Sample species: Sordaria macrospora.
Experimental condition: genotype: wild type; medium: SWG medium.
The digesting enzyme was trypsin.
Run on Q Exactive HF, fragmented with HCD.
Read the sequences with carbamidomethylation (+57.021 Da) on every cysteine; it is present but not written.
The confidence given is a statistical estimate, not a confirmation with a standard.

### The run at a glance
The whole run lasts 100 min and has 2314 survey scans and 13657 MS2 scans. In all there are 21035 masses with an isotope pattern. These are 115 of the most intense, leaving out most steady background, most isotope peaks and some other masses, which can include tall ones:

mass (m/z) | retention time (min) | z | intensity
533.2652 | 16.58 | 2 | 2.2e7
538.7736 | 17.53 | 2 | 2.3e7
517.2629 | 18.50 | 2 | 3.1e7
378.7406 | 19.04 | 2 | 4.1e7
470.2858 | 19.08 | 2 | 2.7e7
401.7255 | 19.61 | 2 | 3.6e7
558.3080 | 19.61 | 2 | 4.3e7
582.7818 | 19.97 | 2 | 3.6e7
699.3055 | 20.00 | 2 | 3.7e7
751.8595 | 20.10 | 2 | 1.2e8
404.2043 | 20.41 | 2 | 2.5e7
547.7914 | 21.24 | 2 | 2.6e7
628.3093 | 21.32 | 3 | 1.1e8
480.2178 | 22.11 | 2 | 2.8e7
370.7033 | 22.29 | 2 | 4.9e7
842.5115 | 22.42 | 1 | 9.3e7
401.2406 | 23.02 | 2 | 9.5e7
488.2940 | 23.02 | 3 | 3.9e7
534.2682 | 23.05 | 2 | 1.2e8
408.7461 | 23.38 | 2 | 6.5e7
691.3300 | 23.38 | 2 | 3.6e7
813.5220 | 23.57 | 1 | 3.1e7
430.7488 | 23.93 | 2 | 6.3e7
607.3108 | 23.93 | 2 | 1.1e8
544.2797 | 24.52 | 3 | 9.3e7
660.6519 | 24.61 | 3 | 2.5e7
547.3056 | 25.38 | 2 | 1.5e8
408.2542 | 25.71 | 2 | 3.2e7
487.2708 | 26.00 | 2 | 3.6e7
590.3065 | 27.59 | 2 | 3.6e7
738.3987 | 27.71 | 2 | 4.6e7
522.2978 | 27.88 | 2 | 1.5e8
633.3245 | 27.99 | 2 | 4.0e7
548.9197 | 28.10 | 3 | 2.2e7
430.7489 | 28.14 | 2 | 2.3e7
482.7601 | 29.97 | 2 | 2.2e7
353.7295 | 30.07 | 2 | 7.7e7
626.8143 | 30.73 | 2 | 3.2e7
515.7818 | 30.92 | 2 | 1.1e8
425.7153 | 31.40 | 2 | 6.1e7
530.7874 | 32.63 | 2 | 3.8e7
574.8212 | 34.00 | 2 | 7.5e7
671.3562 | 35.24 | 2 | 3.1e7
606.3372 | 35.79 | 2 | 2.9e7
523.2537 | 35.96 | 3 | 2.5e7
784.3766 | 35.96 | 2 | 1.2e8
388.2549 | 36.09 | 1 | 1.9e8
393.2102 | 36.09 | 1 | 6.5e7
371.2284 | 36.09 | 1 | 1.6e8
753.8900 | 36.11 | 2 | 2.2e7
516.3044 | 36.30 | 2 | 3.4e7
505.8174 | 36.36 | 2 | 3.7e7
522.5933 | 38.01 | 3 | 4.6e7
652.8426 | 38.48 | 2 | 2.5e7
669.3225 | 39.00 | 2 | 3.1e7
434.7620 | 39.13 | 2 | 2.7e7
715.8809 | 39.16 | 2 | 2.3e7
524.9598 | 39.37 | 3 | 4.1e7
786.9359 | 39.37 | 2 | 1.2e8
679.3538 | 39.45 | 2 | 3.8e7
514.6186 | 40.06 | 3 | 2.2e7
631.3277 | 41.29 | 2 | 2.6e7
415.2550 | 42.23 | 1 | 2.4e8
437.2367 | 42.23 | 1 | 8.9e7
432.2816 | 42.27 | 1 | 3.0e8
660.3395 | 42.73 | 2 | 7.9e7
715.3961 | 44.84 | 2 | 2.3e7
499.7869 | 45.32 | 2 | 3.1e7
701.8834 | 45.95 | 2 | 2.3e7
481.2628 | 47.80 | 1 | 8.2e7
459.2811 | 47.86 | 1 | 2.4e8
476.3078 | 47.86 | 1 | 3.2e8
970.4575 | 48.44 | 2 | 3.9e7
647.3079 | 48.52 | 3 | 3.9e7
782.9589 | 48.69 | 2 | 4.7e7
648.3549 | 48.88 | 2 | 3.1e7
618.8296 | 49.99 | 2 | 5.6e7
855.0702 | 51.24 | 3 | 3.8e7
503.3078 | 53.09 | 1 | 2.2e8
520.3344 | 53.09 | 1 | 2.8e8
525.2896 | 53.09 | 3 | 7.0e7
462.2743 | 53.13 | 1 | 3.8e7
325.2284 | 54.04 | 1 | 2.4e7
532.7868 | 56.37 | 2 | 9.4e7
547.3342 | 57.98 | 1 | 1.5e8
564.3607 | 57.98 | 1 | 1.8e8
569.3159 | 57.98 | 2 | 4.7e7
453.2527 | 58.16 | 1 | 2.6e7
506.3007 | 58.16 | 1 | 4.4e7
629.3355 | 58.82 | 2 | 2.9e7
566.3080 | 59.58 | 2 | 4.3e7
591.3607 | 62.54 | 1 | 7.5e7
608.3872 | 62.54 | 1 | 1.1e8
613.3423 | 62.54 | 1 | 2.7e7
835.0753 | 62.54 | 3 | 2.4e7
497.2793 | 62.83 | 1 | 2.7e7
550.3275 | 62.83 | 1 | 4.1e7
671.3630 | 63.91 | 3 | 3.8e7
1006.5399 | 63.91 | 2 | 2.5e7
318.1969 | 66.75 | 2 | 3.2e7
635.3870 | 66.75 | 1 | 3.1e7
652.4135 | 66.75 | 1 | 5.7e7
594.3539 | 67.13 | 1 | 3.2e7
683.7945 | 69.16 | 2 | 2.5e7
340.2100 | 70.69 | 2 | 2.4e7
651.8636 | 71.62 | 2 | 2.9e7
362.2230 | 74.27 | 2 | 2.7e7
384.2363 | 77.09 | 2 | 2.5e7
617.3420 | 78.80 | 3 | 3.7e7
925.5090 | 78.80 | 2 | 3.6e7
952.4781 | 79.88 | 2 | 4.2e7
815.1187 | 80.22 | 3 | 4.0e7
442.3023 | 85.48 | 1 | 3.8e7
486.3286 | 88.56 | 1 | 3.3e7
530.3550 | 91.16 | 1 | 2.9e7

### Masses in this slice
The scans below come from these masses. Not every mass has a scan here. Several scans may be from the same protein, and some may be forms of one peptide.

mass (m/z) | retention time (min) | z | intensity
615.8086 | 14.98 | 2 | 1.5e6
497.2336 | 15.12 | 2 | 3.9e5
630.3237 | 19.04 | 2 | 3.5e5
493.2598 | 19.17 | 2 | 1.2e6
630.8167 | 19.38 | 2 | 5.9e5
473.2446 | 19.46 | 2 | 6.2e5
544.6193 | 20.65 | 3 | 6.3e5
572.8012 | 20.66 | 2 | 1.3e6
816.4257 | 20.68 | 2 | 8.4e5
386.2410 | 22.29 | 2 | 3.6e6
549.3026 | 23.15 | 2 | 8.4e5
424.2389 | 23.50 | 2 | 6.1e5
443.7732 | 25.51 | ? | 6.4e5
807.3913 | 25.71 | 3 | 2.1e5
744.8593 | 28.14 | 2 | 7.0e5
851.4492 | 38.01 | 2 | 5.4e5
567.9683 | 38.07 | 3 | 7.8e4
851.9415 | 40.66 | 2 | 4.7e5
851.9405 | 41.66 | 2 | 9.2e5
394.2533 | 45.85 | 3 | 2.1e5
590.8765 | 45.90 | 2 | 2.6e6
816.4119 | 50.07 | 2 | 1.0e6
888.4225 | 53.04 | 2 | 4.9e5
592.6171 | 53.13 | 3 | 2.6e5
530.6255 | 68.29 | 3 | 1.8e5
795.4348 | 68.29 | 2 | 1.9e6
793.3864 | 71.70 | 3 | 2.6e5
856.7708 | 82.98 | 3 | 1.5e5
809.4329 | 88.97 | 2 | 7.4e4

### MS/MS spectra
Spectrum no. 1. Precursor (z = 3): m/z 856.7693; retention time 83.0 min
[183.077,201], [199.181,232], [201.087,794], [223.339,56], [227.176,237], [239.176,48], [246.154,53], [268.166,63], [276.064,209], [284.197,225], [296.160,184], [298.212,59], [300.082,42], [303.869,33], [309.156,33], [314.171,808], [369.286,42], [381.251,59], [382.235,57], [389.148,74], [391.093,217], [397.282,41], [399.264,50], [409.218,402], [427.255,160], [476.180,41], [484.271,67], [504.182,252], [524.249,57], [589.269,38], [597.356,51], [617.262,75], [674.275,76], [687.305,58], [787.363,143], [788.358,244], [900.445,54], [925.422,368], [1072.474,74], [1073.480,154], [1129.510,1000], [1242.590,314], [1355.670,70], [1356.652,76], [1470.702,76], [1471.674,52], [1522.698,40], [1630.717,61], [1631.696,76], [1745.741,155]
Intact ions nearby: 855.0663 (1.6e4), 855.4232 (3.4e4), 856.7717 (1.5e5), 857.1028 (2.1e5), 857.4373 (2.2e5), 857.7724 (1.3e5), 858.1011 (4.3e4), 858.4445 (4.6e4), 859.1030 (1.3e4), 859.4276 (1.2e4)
Matched peaks:
  246.154 y2 +AR
  409.218 y3 +Y
  524.249 y4 +D
  687.305 y5 +Y
  788.358 y6 +T
  925.422 y7 +H
  1072.474 y8 +F
  1129.510 y9 +G
  1242.590 y10 +I
  1355.670 y11 +L
  1470.702 y12 +D
  1630.717 y13 +C
  1745.741 y14 +D
  201.087 b2 +EA
  314.171 b3 +L
  427.255 b4 +L
  597.356 b6 +LG
  183.077 b2-H2O
  296.160 b3-H2O
  199.181 LL-CO internal
  227.176 LL internal
  276.064 DC internal
  284.197 LLG internal
  298.212 ALL internal
  389.148 LDC internal
  391.093 DCD internal
  397.282 LLLG internal
Hits: {"EALLLGILDCDLIGFHTYDYAR": "99%"}
From: Trehalose-6-phosphate synthase (SMACR_06043, A0A8S8ZHB7)

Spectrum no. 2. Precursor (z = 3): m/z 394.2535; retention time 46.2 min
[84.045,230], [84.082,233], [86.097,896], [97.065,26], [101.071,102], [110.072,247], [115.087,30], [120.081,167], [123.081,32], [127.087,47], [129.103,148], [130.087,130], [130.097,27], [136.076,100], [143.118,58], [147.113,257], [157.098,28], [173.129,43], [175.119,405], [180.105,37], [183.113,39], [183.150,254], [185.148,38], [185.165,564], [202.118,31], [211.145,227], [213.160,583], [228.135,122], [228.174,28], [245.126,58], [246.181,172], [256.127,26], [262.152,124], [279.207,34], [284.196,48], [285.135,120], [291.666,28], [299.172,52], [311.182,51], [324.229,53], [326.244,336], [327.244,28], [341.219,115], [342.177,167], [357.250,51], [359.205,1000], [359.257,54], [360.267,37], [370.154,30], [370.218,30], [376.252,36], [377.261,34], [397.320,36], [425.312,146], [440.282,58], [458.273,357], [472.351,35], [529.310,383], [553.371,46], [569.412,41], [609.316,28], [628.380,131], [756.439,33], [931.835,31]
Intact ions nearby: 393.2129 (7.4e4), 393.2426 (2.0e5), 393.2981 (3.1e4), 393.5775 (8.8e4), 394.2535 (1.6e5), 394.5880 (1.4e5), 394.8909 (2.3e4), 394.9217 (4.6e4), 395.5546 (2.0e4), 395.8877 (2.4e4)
Matched peaks:
  175.119 y1 +R
  262.152 y2 +S
  359.205 y3 +P
  180.105 y3++
  458.273 y4 +V
  529.310 y5 +A
  628.380 y6 +V
  756.439 y7 +Q
  213.160 b2 +IV
  326.244 b3 +L
  425.312 b4 +V
  553.371 b5 +Q
  245.126 y2-NH3
  342.177 y3-NH3
  185.165 a2
  397.320 a4
  228.135 VQ internal
  299.172 QVA internal
  341.219 LVQ internal
  84.045 Imm-Q-NH3
  86.097 Imm-L/I
  101.071 Imm-Q
Hits: {"IVLVQVAVPSR": "99%"}
From: Trehalose-6-phosphate synthase (SMACR_06043, A0A8S8ZHB7)

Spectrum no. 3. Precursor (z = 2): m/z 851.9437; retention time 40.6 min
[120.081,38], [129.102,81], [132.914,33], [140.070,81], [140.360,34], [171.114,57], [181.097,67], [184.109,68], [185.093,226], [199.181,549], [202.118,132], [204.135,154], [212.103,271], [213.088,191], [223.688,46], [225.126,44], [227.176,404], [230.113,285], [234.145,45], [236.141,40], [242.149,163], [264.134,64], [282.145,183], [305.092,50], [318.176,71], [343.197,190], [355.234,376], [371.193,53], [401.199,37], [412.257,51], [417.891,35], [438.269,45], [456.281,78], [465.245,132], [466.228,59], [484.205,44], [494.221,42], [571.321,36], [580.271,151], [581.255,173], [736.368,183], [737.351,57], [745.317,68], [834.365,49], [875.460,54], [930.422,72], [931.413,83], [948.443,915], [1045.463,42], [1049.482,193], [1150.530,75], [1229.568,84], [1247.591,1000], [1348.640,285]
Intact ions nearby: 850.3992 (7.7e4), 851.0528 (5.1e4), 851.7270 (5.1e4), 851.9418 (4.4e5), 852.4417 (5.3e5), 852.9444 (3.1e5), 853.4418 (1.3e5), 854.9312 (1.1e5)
Matched peaks:
  204.135 y2 +GK
  318.176 y3 +N
  465.245 y4 +F
  580.271 y5 +D
  736.368 y7 +GV
  948.443 y9 +PN[Deamidated]
  1049.482 y10 +T
  1150.530 y11 +T
  1247.591 y12 +P
  1348.640 y13 +T
  227.176 b2 +IL
  355.234 b3 +Q
  456.281 b4 +T
  129.102 y1-H2O
  834.365 y8-NH3
  930.422 y9-H2O
  931.413 y9-NH3
  1229.568 y12-H2O
  438.269 b4-H2O
  199.181 a2
  185.093 PN[Deamidated]-CO internal
  202.118 QT-CO internal
  212.103 QT-H2O internal
  213.088 PN[Deamidated] internal
  230.113 QT internal
  242.149 LQ internal
  343.197 LQT internal
  484.205 PN[Deamidated]GVD internal
  120.081 Imm-F
Hits: {"ILQTPTTPN[Deamidated]GVDFNGK": "75%", "ILQTPTTPNGVDFN[Deamidated]GK": "5%"}
Localization is not certain.
From: Trehalose-6-phosphate synthase (SMACR_06043, A0A8S8ZHB7)

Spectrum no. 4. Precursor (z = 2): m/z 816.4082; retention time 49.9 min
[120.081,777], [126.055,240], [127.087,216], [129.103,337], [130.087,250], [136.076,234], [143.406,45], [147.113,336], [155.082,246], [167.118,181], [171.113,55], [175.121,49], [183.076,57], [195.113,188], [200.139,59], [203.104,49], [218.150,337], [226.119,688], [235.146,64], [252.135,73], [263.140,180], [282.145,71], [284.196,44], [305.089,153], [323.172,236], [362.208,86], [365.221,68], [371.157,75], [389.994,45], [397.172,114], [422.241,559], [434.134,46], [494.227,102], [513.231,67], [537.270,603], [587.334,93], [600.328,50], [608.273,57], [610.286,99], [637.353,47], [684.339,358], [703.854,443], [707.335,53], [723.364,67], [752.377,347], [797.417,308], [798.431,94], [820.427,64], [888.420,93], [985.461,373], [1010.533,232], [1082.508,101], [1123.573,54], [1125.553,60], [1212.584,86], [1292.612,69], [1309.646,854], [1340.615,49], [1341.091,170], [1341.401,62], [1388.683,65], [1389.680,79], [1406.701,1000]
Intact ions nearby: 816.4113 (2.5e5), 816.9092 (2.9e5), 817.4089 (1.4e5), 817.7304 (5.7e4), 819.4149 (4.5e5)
Matched peaks:
  147.113 y1 +K
  218.150 y2 +A
  365.221 y3 +F
  422.241 y4 +G
  537.270 y5 +N[Deamidated]
  684.339 y6 +F
  797.417 y7 +L
  1010.533 y9 +NV
  1125.553 y10 +D
  1212.584 y11 +S
  1309.646 y12 +P
  1406.701 y13 +P
  703.854 y13++
  752.377 y14++ +P
  226.119 b3 +AGP
  323.172 b4 +P
  129.103 y1-H2O
  130.087 y1-NH3
  200.139 y2-H2O
  1292.612 y12-NH3
  1388.683 y13-H2O
  1389.680 y13-NH3
  127.087 GP-CO internal
  155.082 GP internal
  167.118 PP-CO internal
  195.113 PP internal
  252.135 GPP internal
  282.145 PPS internal
  397.172 PPSD internal
  494.227 PPPSD internal
  513.231 PSDNV internal
  608.273 PPPSDN internal
  610.286 PPSDNV internal
  120.081 Imm-F
Hits: {"AGPPPSDNVLFN[Deamidated]GFAK": "99%"}
From: laccase (SMACR_06098, A0A8S8ZT16)

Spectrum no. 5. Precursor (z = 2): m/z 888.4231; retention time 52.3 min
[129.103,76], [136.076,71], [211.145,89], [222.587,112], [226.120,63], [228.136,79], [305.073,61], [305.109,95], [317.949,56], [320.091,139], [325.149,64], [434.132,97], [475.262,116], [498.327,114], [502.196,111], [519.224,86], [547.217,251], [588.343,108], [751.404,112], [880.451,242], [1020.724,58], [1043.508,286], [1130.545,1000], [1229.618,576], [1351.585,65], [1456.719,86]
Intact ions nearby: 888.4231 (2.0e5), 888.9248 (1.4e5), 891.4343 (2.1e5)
Matched peaks:
  475.262 y4
  588.343 y5 +I
  751.404 y6 +Y
  880.451 y7 +E
  1043.508 y8 +Y
  1130.545 y9 +S
  1229.618 y10 +V
  1456.719 y12 +NL
  320.091 b3 +DGM[Oxidation]
  434.132 b4 +N
  547.217 b5 +L
  519.224 a5
  228.136 NL internal
  136.076 Imm-Y
Hits: {"DGM[Oxidation]NLVSYEYIATQR": "99%"}
From: Trehalose-6-phosphate synthase (SMACR_06043, A0A8S8ZHB7)

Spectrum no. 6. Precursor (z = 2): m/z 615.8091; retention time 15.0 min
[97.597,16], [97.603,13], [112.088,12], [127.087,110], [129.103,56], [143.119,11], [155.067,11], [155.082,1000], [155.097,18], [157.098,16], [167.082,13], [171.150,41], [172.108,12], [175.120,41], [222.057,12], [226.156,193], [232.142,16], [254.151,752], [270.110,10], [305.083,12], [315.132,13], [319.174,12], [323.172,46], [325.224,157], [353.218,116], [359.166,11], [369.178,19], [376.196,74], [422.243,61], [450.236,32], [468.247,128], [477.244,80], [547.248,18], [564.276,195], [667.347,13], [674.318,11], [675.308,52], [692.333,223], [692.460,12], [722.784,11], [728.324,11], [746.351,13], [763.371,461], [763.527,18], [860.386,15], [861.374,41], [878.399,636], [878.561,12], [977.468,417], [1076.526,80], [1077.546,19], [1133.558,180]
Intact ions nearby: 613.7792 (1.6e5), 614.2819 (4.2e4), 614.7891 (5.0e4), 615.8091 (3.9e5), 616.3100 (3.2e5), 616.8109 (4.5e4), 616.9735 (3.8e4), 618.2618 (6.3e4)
Matched peaks:
  175.120 y1 +R
  232.142 y2 +G
  319.174 y3 +S
  376.196 y4 +G
  477.244 y5 +T
  564.276 y6 +S
  692.333 y7 +Q
  763.371 y8 +A
  878.399 y9 +D
  977.468 y10 +V
  1133.558 y12 +GV
  155.082 b2 +PG
  254.151 b3 +V
  353.218 b4 +V
  468.247 b5 +D
  667.347 b7 +AQ
  359.166 y4-NH3
  547.248 y6-NH3
  674.318 y7-H2O
  675.308 y7-NH3
  746.351 y8-NH3
  860.386 y9-H2O
  861.374 y9-NH3
  450.236 b5-H2O
  127.087 a2
  226.156 a3
  325.224 a4
  129.103 GV-CO internal
  157.098 GV internal
  315.132 DAQ internal
  112.088 Imm-R-NH3
Hits: {"PGVVDAQSTGSGR": "99%"}
From: Trehalose-6-phosphate synthase (SMACR_06043, A0A8S8ZHB7)

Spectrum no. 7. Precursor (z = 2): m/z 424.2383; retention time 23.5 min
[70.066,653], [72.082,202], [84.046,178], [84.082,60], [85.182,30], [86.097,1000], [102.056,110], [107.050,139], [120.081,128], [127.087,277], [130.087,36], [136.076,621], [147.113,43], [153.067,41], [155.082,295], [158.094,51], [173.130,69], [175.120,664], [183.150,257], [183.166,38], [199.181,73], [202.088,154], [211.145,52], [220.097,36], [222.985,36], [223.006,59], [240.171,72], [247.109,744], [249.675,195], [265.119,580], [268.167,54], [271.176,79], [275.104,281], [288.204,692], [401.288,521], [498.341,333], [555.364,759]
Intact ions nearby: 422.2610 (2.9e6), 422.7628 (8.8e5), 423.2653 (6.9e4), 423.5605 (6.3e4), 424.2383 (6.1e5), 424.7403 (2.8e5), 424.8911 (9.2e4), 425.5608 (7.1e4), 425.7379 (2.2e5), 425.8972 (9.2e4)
Matched peaks:
  175.120 y1 +R
  288.204 y2 +I
  401.288 y3 +I
  498.341 y4 +P
  249.675 y4++
  555.364 y5 +G
  158.094 y1-NH3
  271.176 y2-NH3
  275.104 b2-H2O
  102.056 a1
  265.119 a2
  127.087 GP-CO internal
  155.082 GP internal
  183.150 PI-CO internal
  211.145 PI internal
  268.167 GPI internal
  70.066 Imm-P
  84.046 Imm-E-H2O
  86.097 Imm-L/I
  136.076 Imm-Y
Hits: {"EYGPIIR": "90%"}
From: Cytochrome P450 (SMACR_05258, A0A8S8ZUG8)

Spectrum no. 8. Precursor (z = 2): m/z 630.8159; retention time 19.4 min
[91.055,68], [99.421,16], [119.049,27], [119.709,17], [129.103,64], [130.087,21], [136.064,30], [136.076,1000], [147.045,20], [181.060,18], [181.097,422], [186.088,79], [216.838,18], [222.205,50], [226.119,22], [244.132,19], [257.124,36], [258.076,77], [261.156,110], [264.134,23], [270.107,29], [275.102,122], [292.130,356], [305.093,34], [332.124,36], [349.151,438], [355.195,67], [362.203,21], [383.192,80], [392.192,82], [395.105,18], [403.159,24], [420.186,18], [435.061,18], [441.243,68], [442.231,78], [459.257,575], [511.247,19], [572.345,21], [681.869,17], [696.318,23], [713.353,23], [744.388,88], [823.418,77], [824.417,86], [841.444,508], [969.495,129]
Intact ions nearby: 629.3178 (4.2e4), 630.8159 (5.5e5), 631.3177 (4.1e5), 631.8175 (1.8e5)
Matched peaks:
  261.156 y2 +NK
  362.203 y3 +T
  459.257 y4 +P
  572.345 y5 +L
  744.388 y7 +N[Deamidated]G
  841.444 y8 +P
  969.495 y10 +GA
  292.130 b2 +YQ
  349.151 b3 +G
  420.186 b4 +A
  129.103 y1-H2O
  130.087 y1-NH3
  244.132 y2-NH3
  441.243 y4-H2O
  442.231 y4-NH3
  824.417 y8-NH3
  275.102 b2-NH3
  332.124 b3-NH3
  403.159 b4-NH3
  264.134 a2
  392.192 a4
  186.088 QG internal
  226.119 GAP internal
  257.124 QGA internal
  270.107 PN[Deamidated]G internal
  383.192 PN[Deamidated]GL internal
  136.076 Imm-Y
Hits: {"YQGAPN[Deamidated]GLPTNK": "95%"}
From: laccase (SMACR_06098, A0A8S8ZT16)

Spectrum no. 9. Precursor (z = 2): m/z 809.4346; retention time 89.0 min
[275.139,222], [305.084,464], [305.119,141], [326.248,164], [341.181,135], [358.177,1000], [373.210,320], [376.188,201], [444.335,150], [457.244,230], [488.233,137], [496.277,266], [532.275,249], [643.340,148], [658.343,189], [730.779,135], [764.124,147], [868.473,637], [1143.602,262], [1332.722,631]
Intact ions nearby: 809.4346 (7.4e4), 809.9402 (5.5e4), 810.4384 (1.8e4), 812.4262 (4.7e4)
Matched peaks:
  373.210 y3 +PEK
  488.233 y4 +D
  658.343 y6 +GI
  868.473 y8 +PI
  1143.602 y11 +GAF
  275.139 b2 +[Formyl]-FV
  376.188 b3 +T
  532.275 b5 +VG
  358.177 b3-H2O
  457.244 b4-H2O
  496.277 PIGID internal
Hits: {"[Formyl]-FVTVGAFPIGIDPEK": "90%"}
From: Trehalose-6-phosphate synthase (SMACR_06043, A0A8S8ZHB7)

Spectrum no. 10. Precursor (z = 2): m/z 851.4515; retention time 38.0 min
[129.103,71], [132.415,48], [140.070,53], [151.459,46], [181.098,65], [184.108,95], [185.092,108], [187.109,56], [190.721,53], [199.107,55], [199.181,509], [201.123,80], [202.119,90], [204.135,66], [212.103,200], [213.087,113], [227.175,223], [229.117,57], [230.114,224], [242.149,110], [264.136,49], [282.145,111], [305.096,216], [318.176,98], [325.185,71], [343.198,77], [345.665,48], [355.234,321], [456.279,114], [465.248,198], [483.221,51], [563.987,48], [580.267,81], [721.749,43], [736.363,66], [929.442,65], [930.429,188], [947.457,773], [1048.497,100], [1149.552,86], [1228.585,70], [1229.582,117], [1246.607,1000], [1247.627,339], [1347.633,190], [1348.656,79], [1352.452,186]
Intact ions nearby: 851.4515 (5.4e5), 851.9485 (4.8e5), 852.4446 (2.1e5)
Matched peaks:
  204.135 y2 +GK
  318.176 y3 +N
  465.248 y4 +F
  580.267 y5 +D
  736.363 y7 +GV
  947.457 y9 +PN
  1048.497 y10 +T
  1149.552 y11 +T
  1246.607 y12 +P
  227.175 b2 +IL
  355.234 b3 +Q
  456.279 b4 +T
  129.103 y1-H2O
  187.109 y2-NH3
  929.442 y9-H2O
  930.429 y9-NH3
  1228.585 y12-H2O
  1229.582 y12-NH3
  199.181 a2
  181.098 TP-H2O internal
  184.108 PN-CO internal
  199.107 TP internal
  202.119 QT-CO internal
  212.103 PN internal
  230.114 QT internal
  242.149 LQ internal
  325.185 LQT-H2O internal
  343.198 LQT internal
  483.221 PNGVD internal
Hits: {"ILQTPTTPNGVDFNGK": "99%"}
From: Trehalose-6-phosphate synthase (SMACR_06043, A0A8S8ZHB7)

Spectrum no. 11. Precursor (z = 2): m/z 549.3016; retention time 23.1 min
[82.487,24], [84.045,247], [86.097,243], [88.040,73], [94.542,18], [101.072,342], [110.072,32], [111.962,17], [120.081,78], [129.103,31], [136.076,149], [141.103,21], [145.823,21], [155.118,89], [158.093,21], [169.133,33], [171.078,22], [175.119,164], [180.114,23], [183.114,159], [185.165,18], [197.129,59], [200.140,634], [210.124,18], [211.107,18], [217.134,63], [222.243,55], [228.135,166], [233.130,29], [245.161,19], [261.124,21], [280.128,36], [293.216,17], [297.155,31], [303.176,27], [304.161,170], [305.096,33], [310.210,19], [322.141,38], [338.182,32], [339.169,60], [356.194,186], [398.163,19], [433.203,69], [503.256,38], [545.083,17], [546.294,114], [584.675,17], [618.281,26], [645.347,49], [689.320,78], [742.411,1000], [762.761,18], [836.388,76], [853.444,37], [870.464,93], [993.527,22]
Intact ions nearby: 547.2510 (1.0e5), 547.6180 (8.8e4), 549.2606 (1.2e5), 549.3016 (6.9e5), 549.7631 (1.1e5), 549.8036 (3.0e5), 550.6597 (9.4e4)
Matched peaks:
  175.119 y1 +R
  304.161 y2 +E
  433.203 y3 +E
  546.294 y4 +I
  645.347 y5 +V
  742.411 y6 +P
  870.464 y7 +Q
  228.135 b2 +NL
  356.194 b3 +Q
  158.093 y1-NH3
  853.444 y7-NH3
  210.124 b2-H2O
  211.107 b2-NH3
  338.182 b3-H2O
  339.169 b3-NH3
  200.140 a2
  169.133 PV-CO internal
  197.129 PV internal
  310.210 PVI internal
  84.045 Imm-E-H2O
  86.097 Imm-L/I
  101.072 Imm-Q
Hits: {"NLQPVIEER": "99%"}
From: Cytochrome P450 (SMACR_05258, A0A8S8ZUG8)

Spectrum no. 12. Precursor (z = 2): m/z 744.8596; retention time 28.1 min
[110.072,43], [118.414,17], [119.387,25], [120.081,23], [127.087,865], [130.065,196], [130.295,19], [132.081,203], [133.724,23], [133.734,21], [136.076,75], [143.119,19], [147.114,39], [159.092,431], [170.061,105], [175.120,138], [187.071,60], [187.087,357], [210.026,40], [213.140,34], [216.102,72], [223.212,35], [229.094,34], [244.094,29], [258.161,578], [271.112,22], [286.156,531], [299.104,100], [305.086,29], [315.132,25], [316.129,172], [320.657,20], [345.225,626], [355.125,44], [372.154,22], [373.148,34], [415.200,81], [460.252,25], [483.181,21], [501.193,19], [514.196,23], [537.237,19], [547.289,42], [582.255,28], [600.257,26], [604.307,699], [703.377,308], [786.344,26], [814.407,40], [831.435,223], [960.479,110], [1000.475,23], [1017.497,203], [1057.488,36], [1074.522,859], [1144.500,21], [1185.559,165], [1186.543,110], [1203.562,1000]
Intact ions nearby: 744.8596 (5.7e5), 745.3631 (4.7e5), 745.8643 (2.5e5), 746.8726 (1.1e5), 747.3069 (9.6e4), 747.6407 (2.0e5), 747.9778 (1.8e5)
Matched peaks:
  175.120 y1 +R
  345.225 y3 +GL
  460.252 y4 +D
  547.289 y5 +S
  604.307 y6 +G
  703.377 y7 +V
  831.435 y8 +Q
  960.479 y9 +E
  1017.497 y10 +G
  1074.522 y11 +G
  1203.562 y12 +E
  286.156 b2 +VW
  415.200 b3 +E
  786.344 b7
  1144.500 b11
  814.407 y8-NH3
  1000.475 y10-NH3
  1057.488 y11-NH3
  1185.559 y12-H2O
  1186.543 y12-NH3
  258.161 a2
  187.071 EG internal
  244.094 EGG internal
  315.132 GEQ internal
  316.129 WE internal
  372.154 GGEQ internal
  159.092 Imm-W
Hits: {"VWEGGEQVGSDGLR": "99%"}
From: Cytochrome P450 (SMACR_05258, A0A8S8ZUG8)

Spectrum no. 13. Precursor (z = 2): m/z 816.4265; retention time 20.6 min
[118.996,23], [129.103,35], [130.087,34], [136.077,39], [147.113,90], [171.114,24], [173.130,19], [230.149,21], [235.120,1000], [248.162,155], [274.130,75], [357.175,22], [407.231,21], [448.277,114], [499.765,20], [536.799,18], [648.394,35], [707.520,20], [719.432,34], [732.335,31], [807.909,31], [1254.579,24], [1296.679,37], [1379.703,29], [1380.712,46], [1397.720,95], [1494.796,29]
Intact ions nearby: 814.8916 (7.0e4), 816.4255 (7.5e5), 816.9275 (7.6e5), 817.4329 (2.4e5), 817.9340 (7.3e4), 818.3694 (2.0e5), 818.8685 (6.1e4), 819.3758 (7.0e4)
Matched peaks:
  147.113 y1 +K
  248.162 y2 +T
  448.277 y4 +SL
  648.394 y6 +TV
  719.432 y7 +A
  1296.679 y13
  1397.720 y14 +T
  1494.796 y15 +P
  235.120 b2 +HP
  129.103 y1-H2O
  130.087 y1-NH3
  230.149 y2-H2O
  1380.712 y14-NH3
  1254.579 b13-NH3
  807.909 precursor-NH3++
  357.175 PTTG internal
  136.077 Imm-Y
Hits: {"HPTTGAGQYATVSLTK": "99%"}
From: laccase (SMACR_06098, A0A8S8ZT16)

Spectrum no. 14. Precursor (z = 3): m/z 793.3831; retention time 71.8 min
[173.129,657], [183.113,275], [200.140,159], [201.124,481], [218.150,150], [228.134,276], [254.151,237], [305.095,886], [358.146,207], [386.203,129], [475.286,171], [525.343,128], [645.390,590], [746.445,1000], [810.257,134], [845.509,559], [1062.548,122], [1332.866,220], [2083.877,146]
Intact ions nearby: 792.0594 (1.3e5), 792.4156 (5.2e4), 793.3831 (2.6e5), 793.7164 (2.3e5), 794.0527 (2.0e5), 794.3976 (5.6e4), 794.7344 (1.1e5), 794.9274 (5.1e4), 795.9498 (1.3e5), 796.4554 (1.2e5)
Matched peaks:
  218.150 y2 +AK
  475.286 y5 +SGL
  645.390 y7 +GL
  746.445 y8 +T
  845.509 y9 +V
  200.140 y2-H2O
  201.124 y2-NH3
  228.134 GGL internal
Hits: {"SDDGQYTFSMSSGGLVTGLSGLAK": "60%"}
From: Trehalose-6-phosphate synthase (SMACR_06043, A0A8S8ZHB7), if the peptide is right

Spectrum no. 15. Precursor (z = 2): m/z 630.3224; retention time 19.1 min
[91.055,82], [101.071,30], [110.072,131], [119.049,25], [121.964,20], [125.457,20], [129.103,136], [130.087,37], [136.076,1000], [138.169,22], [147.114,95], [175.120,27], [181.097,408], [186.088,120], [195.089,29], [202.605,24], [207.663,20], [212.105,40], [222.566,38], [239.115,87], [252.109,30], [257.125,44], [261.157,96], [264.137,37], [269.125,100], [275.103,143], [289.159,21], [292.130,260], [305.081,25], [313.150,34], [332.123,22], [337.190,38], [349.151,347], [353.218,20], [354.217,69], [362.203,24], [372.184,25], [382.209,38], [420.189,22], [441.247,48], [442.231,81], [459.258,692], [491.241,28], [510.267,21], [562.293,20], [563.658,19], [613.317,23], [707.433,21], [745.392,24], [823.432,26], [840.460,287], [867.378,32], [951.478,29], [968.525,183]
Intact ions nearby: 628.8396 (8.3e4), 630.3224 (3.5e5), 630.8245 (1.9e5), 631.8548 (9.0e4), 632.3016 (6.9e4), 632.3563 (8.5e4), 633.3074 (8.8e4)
Against scan 8, the neutral mass is about 0.99 Da lighter. The peaks in common include scan 8's b2, b3, b4, y2, y3 and y4. Shifted by that mass: scan 8's y8 to 840.460, y10 to 968.525.
Matched peaks:
  147.114 y1 +K
  261.157 y2 +N
  362.203 y3 +T
  459.258 y4 +P
  840.460 y8
  968.525 y10 +GA
  292.130 b2 +YQ
  349.151 b3 +G
  420.189 b4 +A
  129.103 y1-H2O
  130.087 y1-NH3
  441.247 y4-H2O
  442.231 y4-NH3
  823.432 y8-NH3
  275.103 b2-NH3
  332.123 b3-NH3
  264.137 a2
  186.088 QG internal
  212.105 PN internal
  257.125 QGA internal
  269.125 PNG internal
  313.150 PTN internal
  382.209 PNGL internal
  101.071 Imm-Q
  136.076 Imm-Y
Hits: {"YQGAPNGLPTNK": "99%"}
From: laccase (SMACR_06098, A0A8S8ZT16)

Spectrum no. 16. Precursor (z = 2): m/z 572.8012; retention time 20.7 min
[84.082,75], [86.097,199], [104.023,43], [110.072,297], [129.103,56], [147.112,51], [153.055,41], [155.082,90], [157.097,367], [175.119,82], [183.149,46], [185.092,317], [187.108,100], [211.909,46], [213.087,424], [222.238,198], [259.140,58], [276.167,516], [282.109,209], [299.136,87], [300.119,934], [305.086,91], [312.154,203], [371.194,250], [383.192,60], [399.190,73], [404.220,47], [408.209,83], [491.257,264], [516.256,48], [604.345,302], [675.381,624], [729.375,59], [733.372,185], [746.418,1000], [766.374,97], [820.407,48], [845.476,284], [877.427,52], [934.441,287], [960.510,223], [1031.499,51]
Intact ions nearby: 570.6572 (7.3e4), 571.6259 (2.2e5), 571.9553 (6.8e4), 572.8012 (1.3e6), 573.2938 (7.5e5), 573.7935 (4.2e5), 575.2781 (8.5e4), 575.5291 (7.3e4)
Matched peaks:
  175.119 y1 +R
  276.167 y2 +T
  404.220 y3 +Q
  491.257 y4 +S
  604.345 y5 +I
  675.381 y6 +A
  746.418 y7 +A
  845.476 y8 +V
  960.510 y9 +D
  185.092 b2 +SP
  300.119 b3 +D
  399.190 b4 +V
  259.140 y2-NH3
  282.109 b3-H2O
  157.097 a2
  371.194 a4
  213.087 PD internal
  312.154 PDV internal
  383.192 PDVA internal
  86.097 Imm-L/I
Hits: {"SPDVAAISQTR": "99%"}
From: laccase (SMACR_06098, A0A8S8ZT16)

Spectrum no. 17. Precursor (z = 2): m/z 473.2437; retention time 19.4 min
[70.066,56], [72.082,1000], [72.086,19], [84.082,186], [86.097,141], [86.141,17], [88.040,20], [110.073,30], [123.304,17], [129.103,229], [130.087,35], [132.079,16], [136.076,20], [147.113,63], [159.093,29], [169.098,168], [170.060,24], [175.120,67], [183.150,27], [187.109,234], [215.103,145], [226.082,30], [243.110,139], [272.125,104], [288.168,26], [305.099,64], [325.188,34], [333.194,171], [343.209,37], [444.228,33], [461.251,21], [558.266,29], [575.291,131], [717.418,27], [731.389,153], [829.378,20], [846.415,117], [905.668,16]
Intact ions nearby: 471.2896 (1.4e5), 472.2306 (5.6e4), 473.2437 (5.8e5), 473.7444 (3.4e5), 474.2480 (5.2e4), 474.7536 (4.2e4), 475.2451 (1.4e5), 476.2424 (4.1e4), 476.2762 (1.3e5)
Matched peaks:
  147.113 y1 +K
  333.194 y2 +W
  461.251 y3 +Q
  575.291 y4 +N
  731.389 y6 +GV
  846.415 y7 +D
  215.103 b2 +VD
  272.125 b3 +G
  129.103 y1-H2O
  130.087 y1-NH3
  444.228 y3-NH3
  558.266 y4-NH3
  829.378 y7-NH3
  187.109 a2
  243.110 NQ internal
  72.082 Imm-V
  84.082 Imm-K-NH3
  88.040 Imm-D
  159.093 Imm-W
Hits: {"VDGVNQWK": "99%"}
From: laccase (SMACR_06098, A0A8S8ZT16)

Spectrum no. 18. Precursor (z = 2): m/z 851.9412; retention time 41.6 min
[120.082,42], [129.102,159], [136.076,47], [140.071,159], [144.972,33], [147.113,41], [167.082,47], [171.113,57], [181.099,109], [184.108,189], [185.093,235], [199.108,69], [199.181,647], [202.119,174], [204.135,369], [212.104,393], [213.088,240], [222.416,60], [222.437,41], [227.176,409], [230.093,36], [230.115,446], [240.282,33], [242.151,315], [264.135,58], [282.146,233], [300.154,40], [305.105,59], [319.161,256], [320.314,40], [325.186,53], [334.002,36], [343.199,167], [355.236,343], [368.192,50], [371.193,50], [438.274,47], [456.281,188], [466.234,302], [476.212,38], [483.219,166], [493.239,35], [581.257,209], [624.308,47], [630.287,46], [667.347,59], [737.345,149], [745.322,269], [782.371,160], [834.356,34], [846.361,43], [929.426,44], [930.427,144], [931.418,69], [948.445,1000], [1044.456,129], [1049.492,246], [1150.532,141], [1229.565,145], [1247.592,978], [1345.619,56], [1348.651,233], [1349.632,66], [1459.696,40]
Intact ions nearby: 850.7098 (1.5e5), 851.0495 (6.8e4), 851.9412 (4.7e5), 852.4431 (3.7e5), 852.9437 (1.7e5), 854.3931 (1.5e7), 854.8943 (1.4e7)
Against scan 10, the neutral mass is about 0.98 Da heavier. Shared peaks include that scan's b2, b3, b4 and y2. Moved by the same mass: that scan's y3 to 319.161, y4 to 466.234, y5 to 581.257, y7 to 737.345, y9 to 948.445.
Matched peaks:
  147.113 y1 +K
  204.135 y2 +G
  319.161 y3 +N[Deamidated]
  466.234 y4 +F
  581.257 y5 +D
  737.345 y7 +GV
  948.445 y9 +PN
  1049.492 y10 +T
  1150.532 y11 +T
  1247.592 y12 +P
  624.308 y12++
  1348.651 y13 +T
  227.176 b2 +IL
  355.236 b3 +Q
  456.281 b4 +T
  129.102 y1-H2O
  834.356 y8-NH3
  930.427 y9-H2O
  931.418 y9-NH3
  1229.565 y12-H2O
  1459.696 y14-NH3
  438.274 b4-H2O
  199.181 a2
  171.113 TP-CO internal
  181.099 TP-H2O internal
  184.108 PN-CO internal
  199.108 TP internal
  202.119 QT-CO internal
  212.104 PN internal
  230.115 QT internal
  242.151 LQ internal
  282.146 TPT-H2O internal
  300.154 TPT internal
  325.186 LQT-H2O internal
  343.199 LQT internal
  368.192 PNGV internal
  483.219 PNGVD internal
  630.287 PNGVDF internal
  120.082 Imm-F
Hits: {"ILQTPTTPNGVDFN[Deamidated]GK": "99%"}
From: Trehalose-6-phosphate synthase (SMACR_06043, A0A8S8ZHB7)

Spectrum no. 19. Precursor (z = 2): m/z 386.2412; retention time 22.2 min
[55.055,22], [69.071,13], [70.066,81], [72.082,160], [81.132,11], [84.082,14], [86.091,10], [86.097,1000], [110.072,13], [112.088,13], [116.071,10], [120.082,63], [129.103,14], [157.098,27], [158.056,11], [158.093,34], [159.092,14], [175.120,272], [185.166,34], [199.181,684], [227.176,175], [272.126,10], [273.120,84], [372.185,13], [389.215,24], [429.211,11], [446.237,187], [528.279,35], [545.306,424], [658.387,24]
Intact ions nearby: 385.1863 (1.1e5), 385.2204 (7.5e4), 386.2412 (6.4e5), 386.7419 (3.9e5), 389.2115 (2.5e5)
Matched peaks:
  175.120 y1 +R
  389.215 y3 +VD
  446.237 y4 +G
  545.306 y5 +V
  658.387 y6 +I
  227.176 b2 +LI
  158.093 y1-NH3
  273.120 y2-NH3
  372.185 y3-NH3
  429.211 y4-NH3
  528.279 y5-NH3
  199.181 a2
  129.103 VG-CO internal
  157.098 VG internal
  272.126 GVD internal
  72.082 Imm-V
  86.097 Imm-L/I
  112.088 Imm-R-NH3
Hits: {"LIVGVDR": "99%"}
From: Trehalose-6-phosphate synthase (SMACR_06043, A0A8S8ZHB7)

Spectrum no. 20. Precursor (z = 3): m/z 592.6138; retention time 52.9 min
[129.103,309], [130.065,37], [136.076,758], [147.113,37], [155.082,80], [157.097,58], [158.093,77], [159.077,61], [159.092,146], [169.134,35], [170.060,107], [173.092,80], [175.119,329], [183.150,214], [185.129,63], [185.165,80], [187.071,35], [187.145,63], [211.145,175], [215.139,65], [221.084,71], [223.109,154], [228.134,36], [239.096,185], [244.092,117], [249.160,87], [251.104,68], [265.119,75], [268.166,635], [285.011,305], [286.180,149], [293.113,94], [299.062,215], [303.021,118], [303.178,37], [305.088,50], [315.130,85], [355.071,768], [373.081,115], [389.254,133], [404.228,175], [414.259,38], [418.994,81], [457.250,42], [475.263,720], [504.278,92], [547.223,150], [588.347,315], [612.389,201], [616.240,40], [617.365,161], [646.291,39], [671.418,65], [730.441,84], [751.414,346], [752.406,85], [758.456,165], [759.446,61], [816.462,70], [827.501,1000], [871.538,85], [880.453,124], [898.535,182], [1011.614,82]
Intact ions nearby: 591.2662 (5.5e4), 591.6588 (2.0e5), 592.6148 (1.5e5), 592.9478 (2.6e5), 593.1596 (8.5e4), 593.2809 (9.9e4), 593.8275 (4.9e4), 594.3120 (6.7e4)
The same neutral mass as scan 5, at another charge. Shared peaks include that scan's b5, y4, y5, y6 and y7.
Matched peaks:
  175.119 y1 +R
  303.178 y2 +Q
  404.228 y3 +T
  475.263 y4 +A
  588.347 y5 +I
  751.414 y6 +Y
  880.453 y7 +E
  547.223 b5
  646.291 b6 +V
  158.093 y1-NH3
  457.250 y4-H2O
  136.076 Imm-Y
Hits: {"DGM[Oxidation]NLVSYEYIATQR": "99%"}
From: Trehalose-6-phosphate synthase (SMACR_06043, A0A8S8ZHB7)

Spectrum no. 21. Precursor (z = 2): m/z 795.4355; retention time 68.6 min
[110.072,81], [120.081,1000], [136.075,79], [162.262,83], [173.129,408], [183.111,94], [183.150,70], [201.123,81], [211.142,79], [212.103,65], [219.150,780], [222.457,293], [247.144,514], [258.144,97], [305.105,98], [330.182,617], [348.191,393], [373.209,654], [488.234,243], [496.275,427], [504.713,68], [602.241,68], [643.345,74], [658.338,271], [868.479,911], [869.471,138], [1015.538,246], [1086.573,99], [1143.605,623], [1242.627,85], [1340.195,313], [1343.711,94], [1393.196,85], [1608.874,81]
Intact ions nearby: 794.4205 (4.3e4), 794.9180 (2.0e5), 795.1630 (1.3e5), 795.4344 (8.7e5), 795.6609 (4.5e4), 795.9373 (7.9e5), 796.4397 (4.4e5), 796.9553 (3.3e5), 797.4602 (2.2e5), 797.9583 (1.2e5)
Against scan 9, the neutral mass is about 28.00 Da lighter. Shared peaks include that scan's y3, y4, y6, y8 and y11. Shifted by that mass: scan 9's b2 to 247.144, b3 to 348.191.
Matched peaks:
  373.209 y3 +PEK
  488.234 y4 +D
  658.338 y6 +GI
  868.479 y8 +PI
  1015.538 y9 +F
  1086.573 y10 +A
  1143.605 y11 +G
  1343.711 y13 +TV
  247.144 b2 +FV
  348.191 b3 +T
  258.144 y2-H2O
  330.182 b3-H2O
  219.150 a2
  173.129 VT-CO internal
  183.111 VT-H2O internal
  183.150 PI-CO internal
  201.123 VT internal
  211.142 PI internal
  496.275 PIGID internal
  120.081 Imm-F
Hits: {"FVTVGAFPIGIDPEK": "99%"}
From: Trehalose-6-phosphate synthase (SMACR_06043, A0A8S8ZHB7)

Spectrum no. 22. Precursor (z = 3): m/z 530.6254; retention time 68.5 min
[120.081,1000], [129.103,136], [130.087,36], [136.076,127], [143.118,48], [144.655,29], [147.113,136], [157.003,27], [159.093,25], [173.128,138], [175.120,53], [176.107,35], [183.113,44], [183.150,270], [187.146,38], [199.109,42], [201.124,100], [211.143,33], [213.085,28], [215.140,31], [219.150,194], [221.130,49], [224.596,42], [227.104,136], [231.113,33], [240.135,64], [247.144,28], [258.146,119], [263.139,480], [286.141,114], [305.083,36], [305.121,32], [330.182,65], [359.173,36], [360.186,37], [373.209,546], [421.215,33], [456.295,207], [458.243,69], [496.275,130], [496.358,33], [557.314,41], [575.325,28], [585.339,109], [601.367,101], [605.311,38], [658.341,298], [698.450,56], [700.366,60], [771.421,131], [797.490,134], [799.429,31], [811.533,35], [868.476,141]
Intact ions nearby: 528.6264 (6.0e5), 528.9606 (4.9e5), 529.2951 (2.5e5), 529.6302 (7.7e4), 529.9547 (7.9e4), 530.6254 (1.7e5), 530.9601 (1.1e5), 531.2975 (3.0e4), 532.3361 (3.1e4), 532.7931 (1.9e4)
Same neutral mass as scan 21, in a different charge state and at about the same time. Recurring here: scan 21's b2, y3, y6 and y8.
Matched peaks:
  147.113 y1 +K
  373.209 y3 +PE
  658.341 y6 +GID
  771.421 y7 +I
  868.476 y8 +P
  247.144 b2 +FV
  575.325 b6
  129.103 y1-H2O
  130.087 y1-NH3
  258.146 y2-H2O
  330.182 b3-H2O
  557.314 b6-H2O
  219.150 a2
  173.128 VT-CO internal
  183.113 VT-H2O internal
  183.150 PI-CO internal
  199.109 PE-CO internal
  201.124 VT internal
  211.143 PI internal
  213.085 DP internal
  227.104 PE internal
  286.141 GID internal
  496.275 PIGID internal
  120.081 Imm-F
Hits: {"FVTVGAFPIGIDPEK": "99%"}
From: Trehalose-6-phosphate synthase (SMACR_06043, A0A8S8ZHB7)

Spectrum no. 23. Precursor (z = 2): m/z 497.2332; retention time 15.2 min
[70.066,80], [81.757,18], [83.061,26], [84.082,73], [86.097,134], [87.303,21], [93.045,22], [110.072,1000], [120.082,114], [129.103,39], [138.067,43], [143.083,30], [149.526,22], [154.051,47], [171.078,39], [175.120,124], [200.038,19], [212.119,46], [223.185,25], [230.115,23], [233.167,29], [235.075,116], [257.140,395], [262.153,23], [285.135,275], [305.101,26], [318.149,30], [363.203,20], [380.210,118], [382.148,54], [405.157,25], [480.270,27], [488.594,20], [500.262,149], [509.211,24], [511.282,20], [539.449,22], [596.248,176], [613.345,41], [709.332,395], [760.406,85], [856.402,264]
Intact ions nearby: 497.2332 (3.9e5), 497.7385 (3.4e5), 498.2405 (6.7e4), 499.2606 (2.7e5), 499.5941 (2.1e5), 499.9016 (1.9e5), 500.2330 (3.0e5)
Matched peaks:
  175.120 y1 +R
  262.153 y2 +S
  509.211 y4 +SC
  596.248 y5 +S
  709.332 y6 +L
  856.402 y7 +F
  285.135 b2 +HF
  405.157 y3-NH3
  380.210 b3-H2O
  257.140 a2
  86.097 Imm-L/I
  110.072 Imm-H
  120.082 Imm-F
Hits: {"HFLSSCSR": "99%"}
From: Trehalose-6-phosphate synthase (SMACR_06043, A0A8S8ZHB7)

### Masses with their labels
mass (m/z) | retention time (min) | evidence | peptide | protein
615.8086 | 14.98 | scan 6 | PGVVDAQSTGSGR | Trehalose-6-phosphate synthase (A0A8S8ZHB7)
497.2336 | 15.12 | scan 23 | HFLSSCSR | Trehalose-6-phosphate synthase (A0A8S8ZHB7)
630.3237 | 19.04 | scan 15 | YQGAPNGLPTNK | laccase (A0A8S8ZT16)
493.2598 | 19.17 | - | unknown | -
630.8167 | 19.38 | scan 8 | YQGAPN[Deamidated]GLPTNK | laccase (A0A8S8ZT16)
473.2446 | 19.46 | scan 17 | VDGVNQWK | laccase (A0A8S8ZT16)
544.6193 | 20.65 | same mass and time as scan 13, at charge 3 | HPTTGAGQYATVSLTK | laccase (A0A8S8ZT16)
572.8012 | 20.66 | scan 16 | SPDVAAISQTR | laccase (A0A8S8ZT16)
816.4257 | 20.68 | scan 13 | HPTTGAGQYATVSLTK | laccase (A0A8S8ZT16)
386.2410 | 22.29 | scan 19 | LIVGVDR | Trehalose-6-phosphate synthase (A0A8S8ZHB7)
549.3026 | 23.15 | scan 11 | NLQPVIEER | Cytochrome P450 (A0A8S8ZUG8)
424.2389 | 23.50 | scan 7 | EYGPIIR | Cytochrome P450 (A0A8S8ZUG8)
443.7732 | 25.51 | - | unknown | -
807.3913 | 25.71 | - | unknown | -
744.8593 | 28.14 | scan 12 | VWEGGEQVGSDGLR | Cytochrome P450 (A0A8S8ZUG8)
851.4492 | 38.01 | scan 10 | ILQTPTTPNGVDFNGK | Trehalose-6-phosphate synthase (A0A8S8ZHB7)
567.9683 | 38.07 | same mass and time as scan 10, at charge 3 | ILQTPTTPNGVDFNGK | Trehalose-6-phosphate synthase (A0A8S8ZHB7)
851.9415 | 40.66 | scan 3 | ILQTPTTPN[Deamidated]GVDFNGK (site uncertain) | Trehalose-6-phosphate synthase (A0A8S8ZHB7)
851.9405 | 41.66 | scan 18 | ILQTPTTPNGVDFN[Deamidated]GK | Trehalose-6-phosphate synthase (A0A8S8ZHB7)
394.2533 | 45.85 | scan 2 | IVLVQVAVPSR | Trehalose-6-phosphate synthase (A0A8S8ZHB7)
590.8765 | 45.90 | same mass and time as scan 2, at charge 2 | IVLVQVAVPSR | Trehalose-6-phosphate synthase (A0A8S8ZHB7)
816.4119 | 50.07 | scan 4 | AGPPPSDNVLFN[Deamidated]GFAK | laccase (A0A8S8ZT16)
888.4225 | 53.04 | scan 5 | DGM[Oxidation]NLVSYEYIATQR | Trehalose-6-phosphate synthase (A0A8S8ZHB7)
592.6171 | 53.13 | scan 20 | DGM[Oxidation]NLVSYEYIATQR | Trehalose-6-phosphate synthase (A0A8S8ZHB7)
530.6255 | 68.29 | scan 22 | FVTVGAFPIGIDPEK | Trehalose-6-phosphate synthase (A0A8S8ZHB7)
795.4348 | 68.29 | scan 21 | FVTVGAFPIGIDPEK | Trehalose-6-phosphate synthase (A0A8S8ZHB7)
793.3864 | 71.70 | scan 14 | SDDGQYTFSMSSGGLVTGLSGLAK (uncertain) | Trehalose-6-phosphate synthase (A0A8S8ZHB7), if the peptide is right
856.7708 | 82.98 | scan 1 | EALLLGILDCDLIGFHTYDYAR | Trehalose-6-phosphate synthase (A0A8S8ZHB7)
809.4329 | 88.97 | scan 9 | [Formyl]-FVTVGAFPIGIDPEK | Trehalose-6-phosphate synthase (A0A8S8ZHB7)

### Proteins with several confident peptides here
- Scans 1, 2, 3, 5, 6, 9, 10, 18, 19, 20, 21, 22 and 23: 8 peptides of Trehalose-6-phosphate synthase (SMACR_06043, A0A8S8ZHB7). These scans cover residues 2-14, 196-256, 282-288, 316-326 and 387-401 of its 525 residues. Scan 14 may belong here too.
- Scans 4, 8, 13, 15, 16 and 17: 5 peptides of laccase (SMACR_06098, A0A8S8ZT16). These scans cover residues 240-271, 362-373, 453-460 and 491-501 of its 618 residues.
- Scans 7, 11 and 12: 3 peptides of Cytochrome P450 (SMACR_05258, A0A8S8ZUG8). These scans cover residues 82-88, 157-165 and 516-529 of its 593 residues.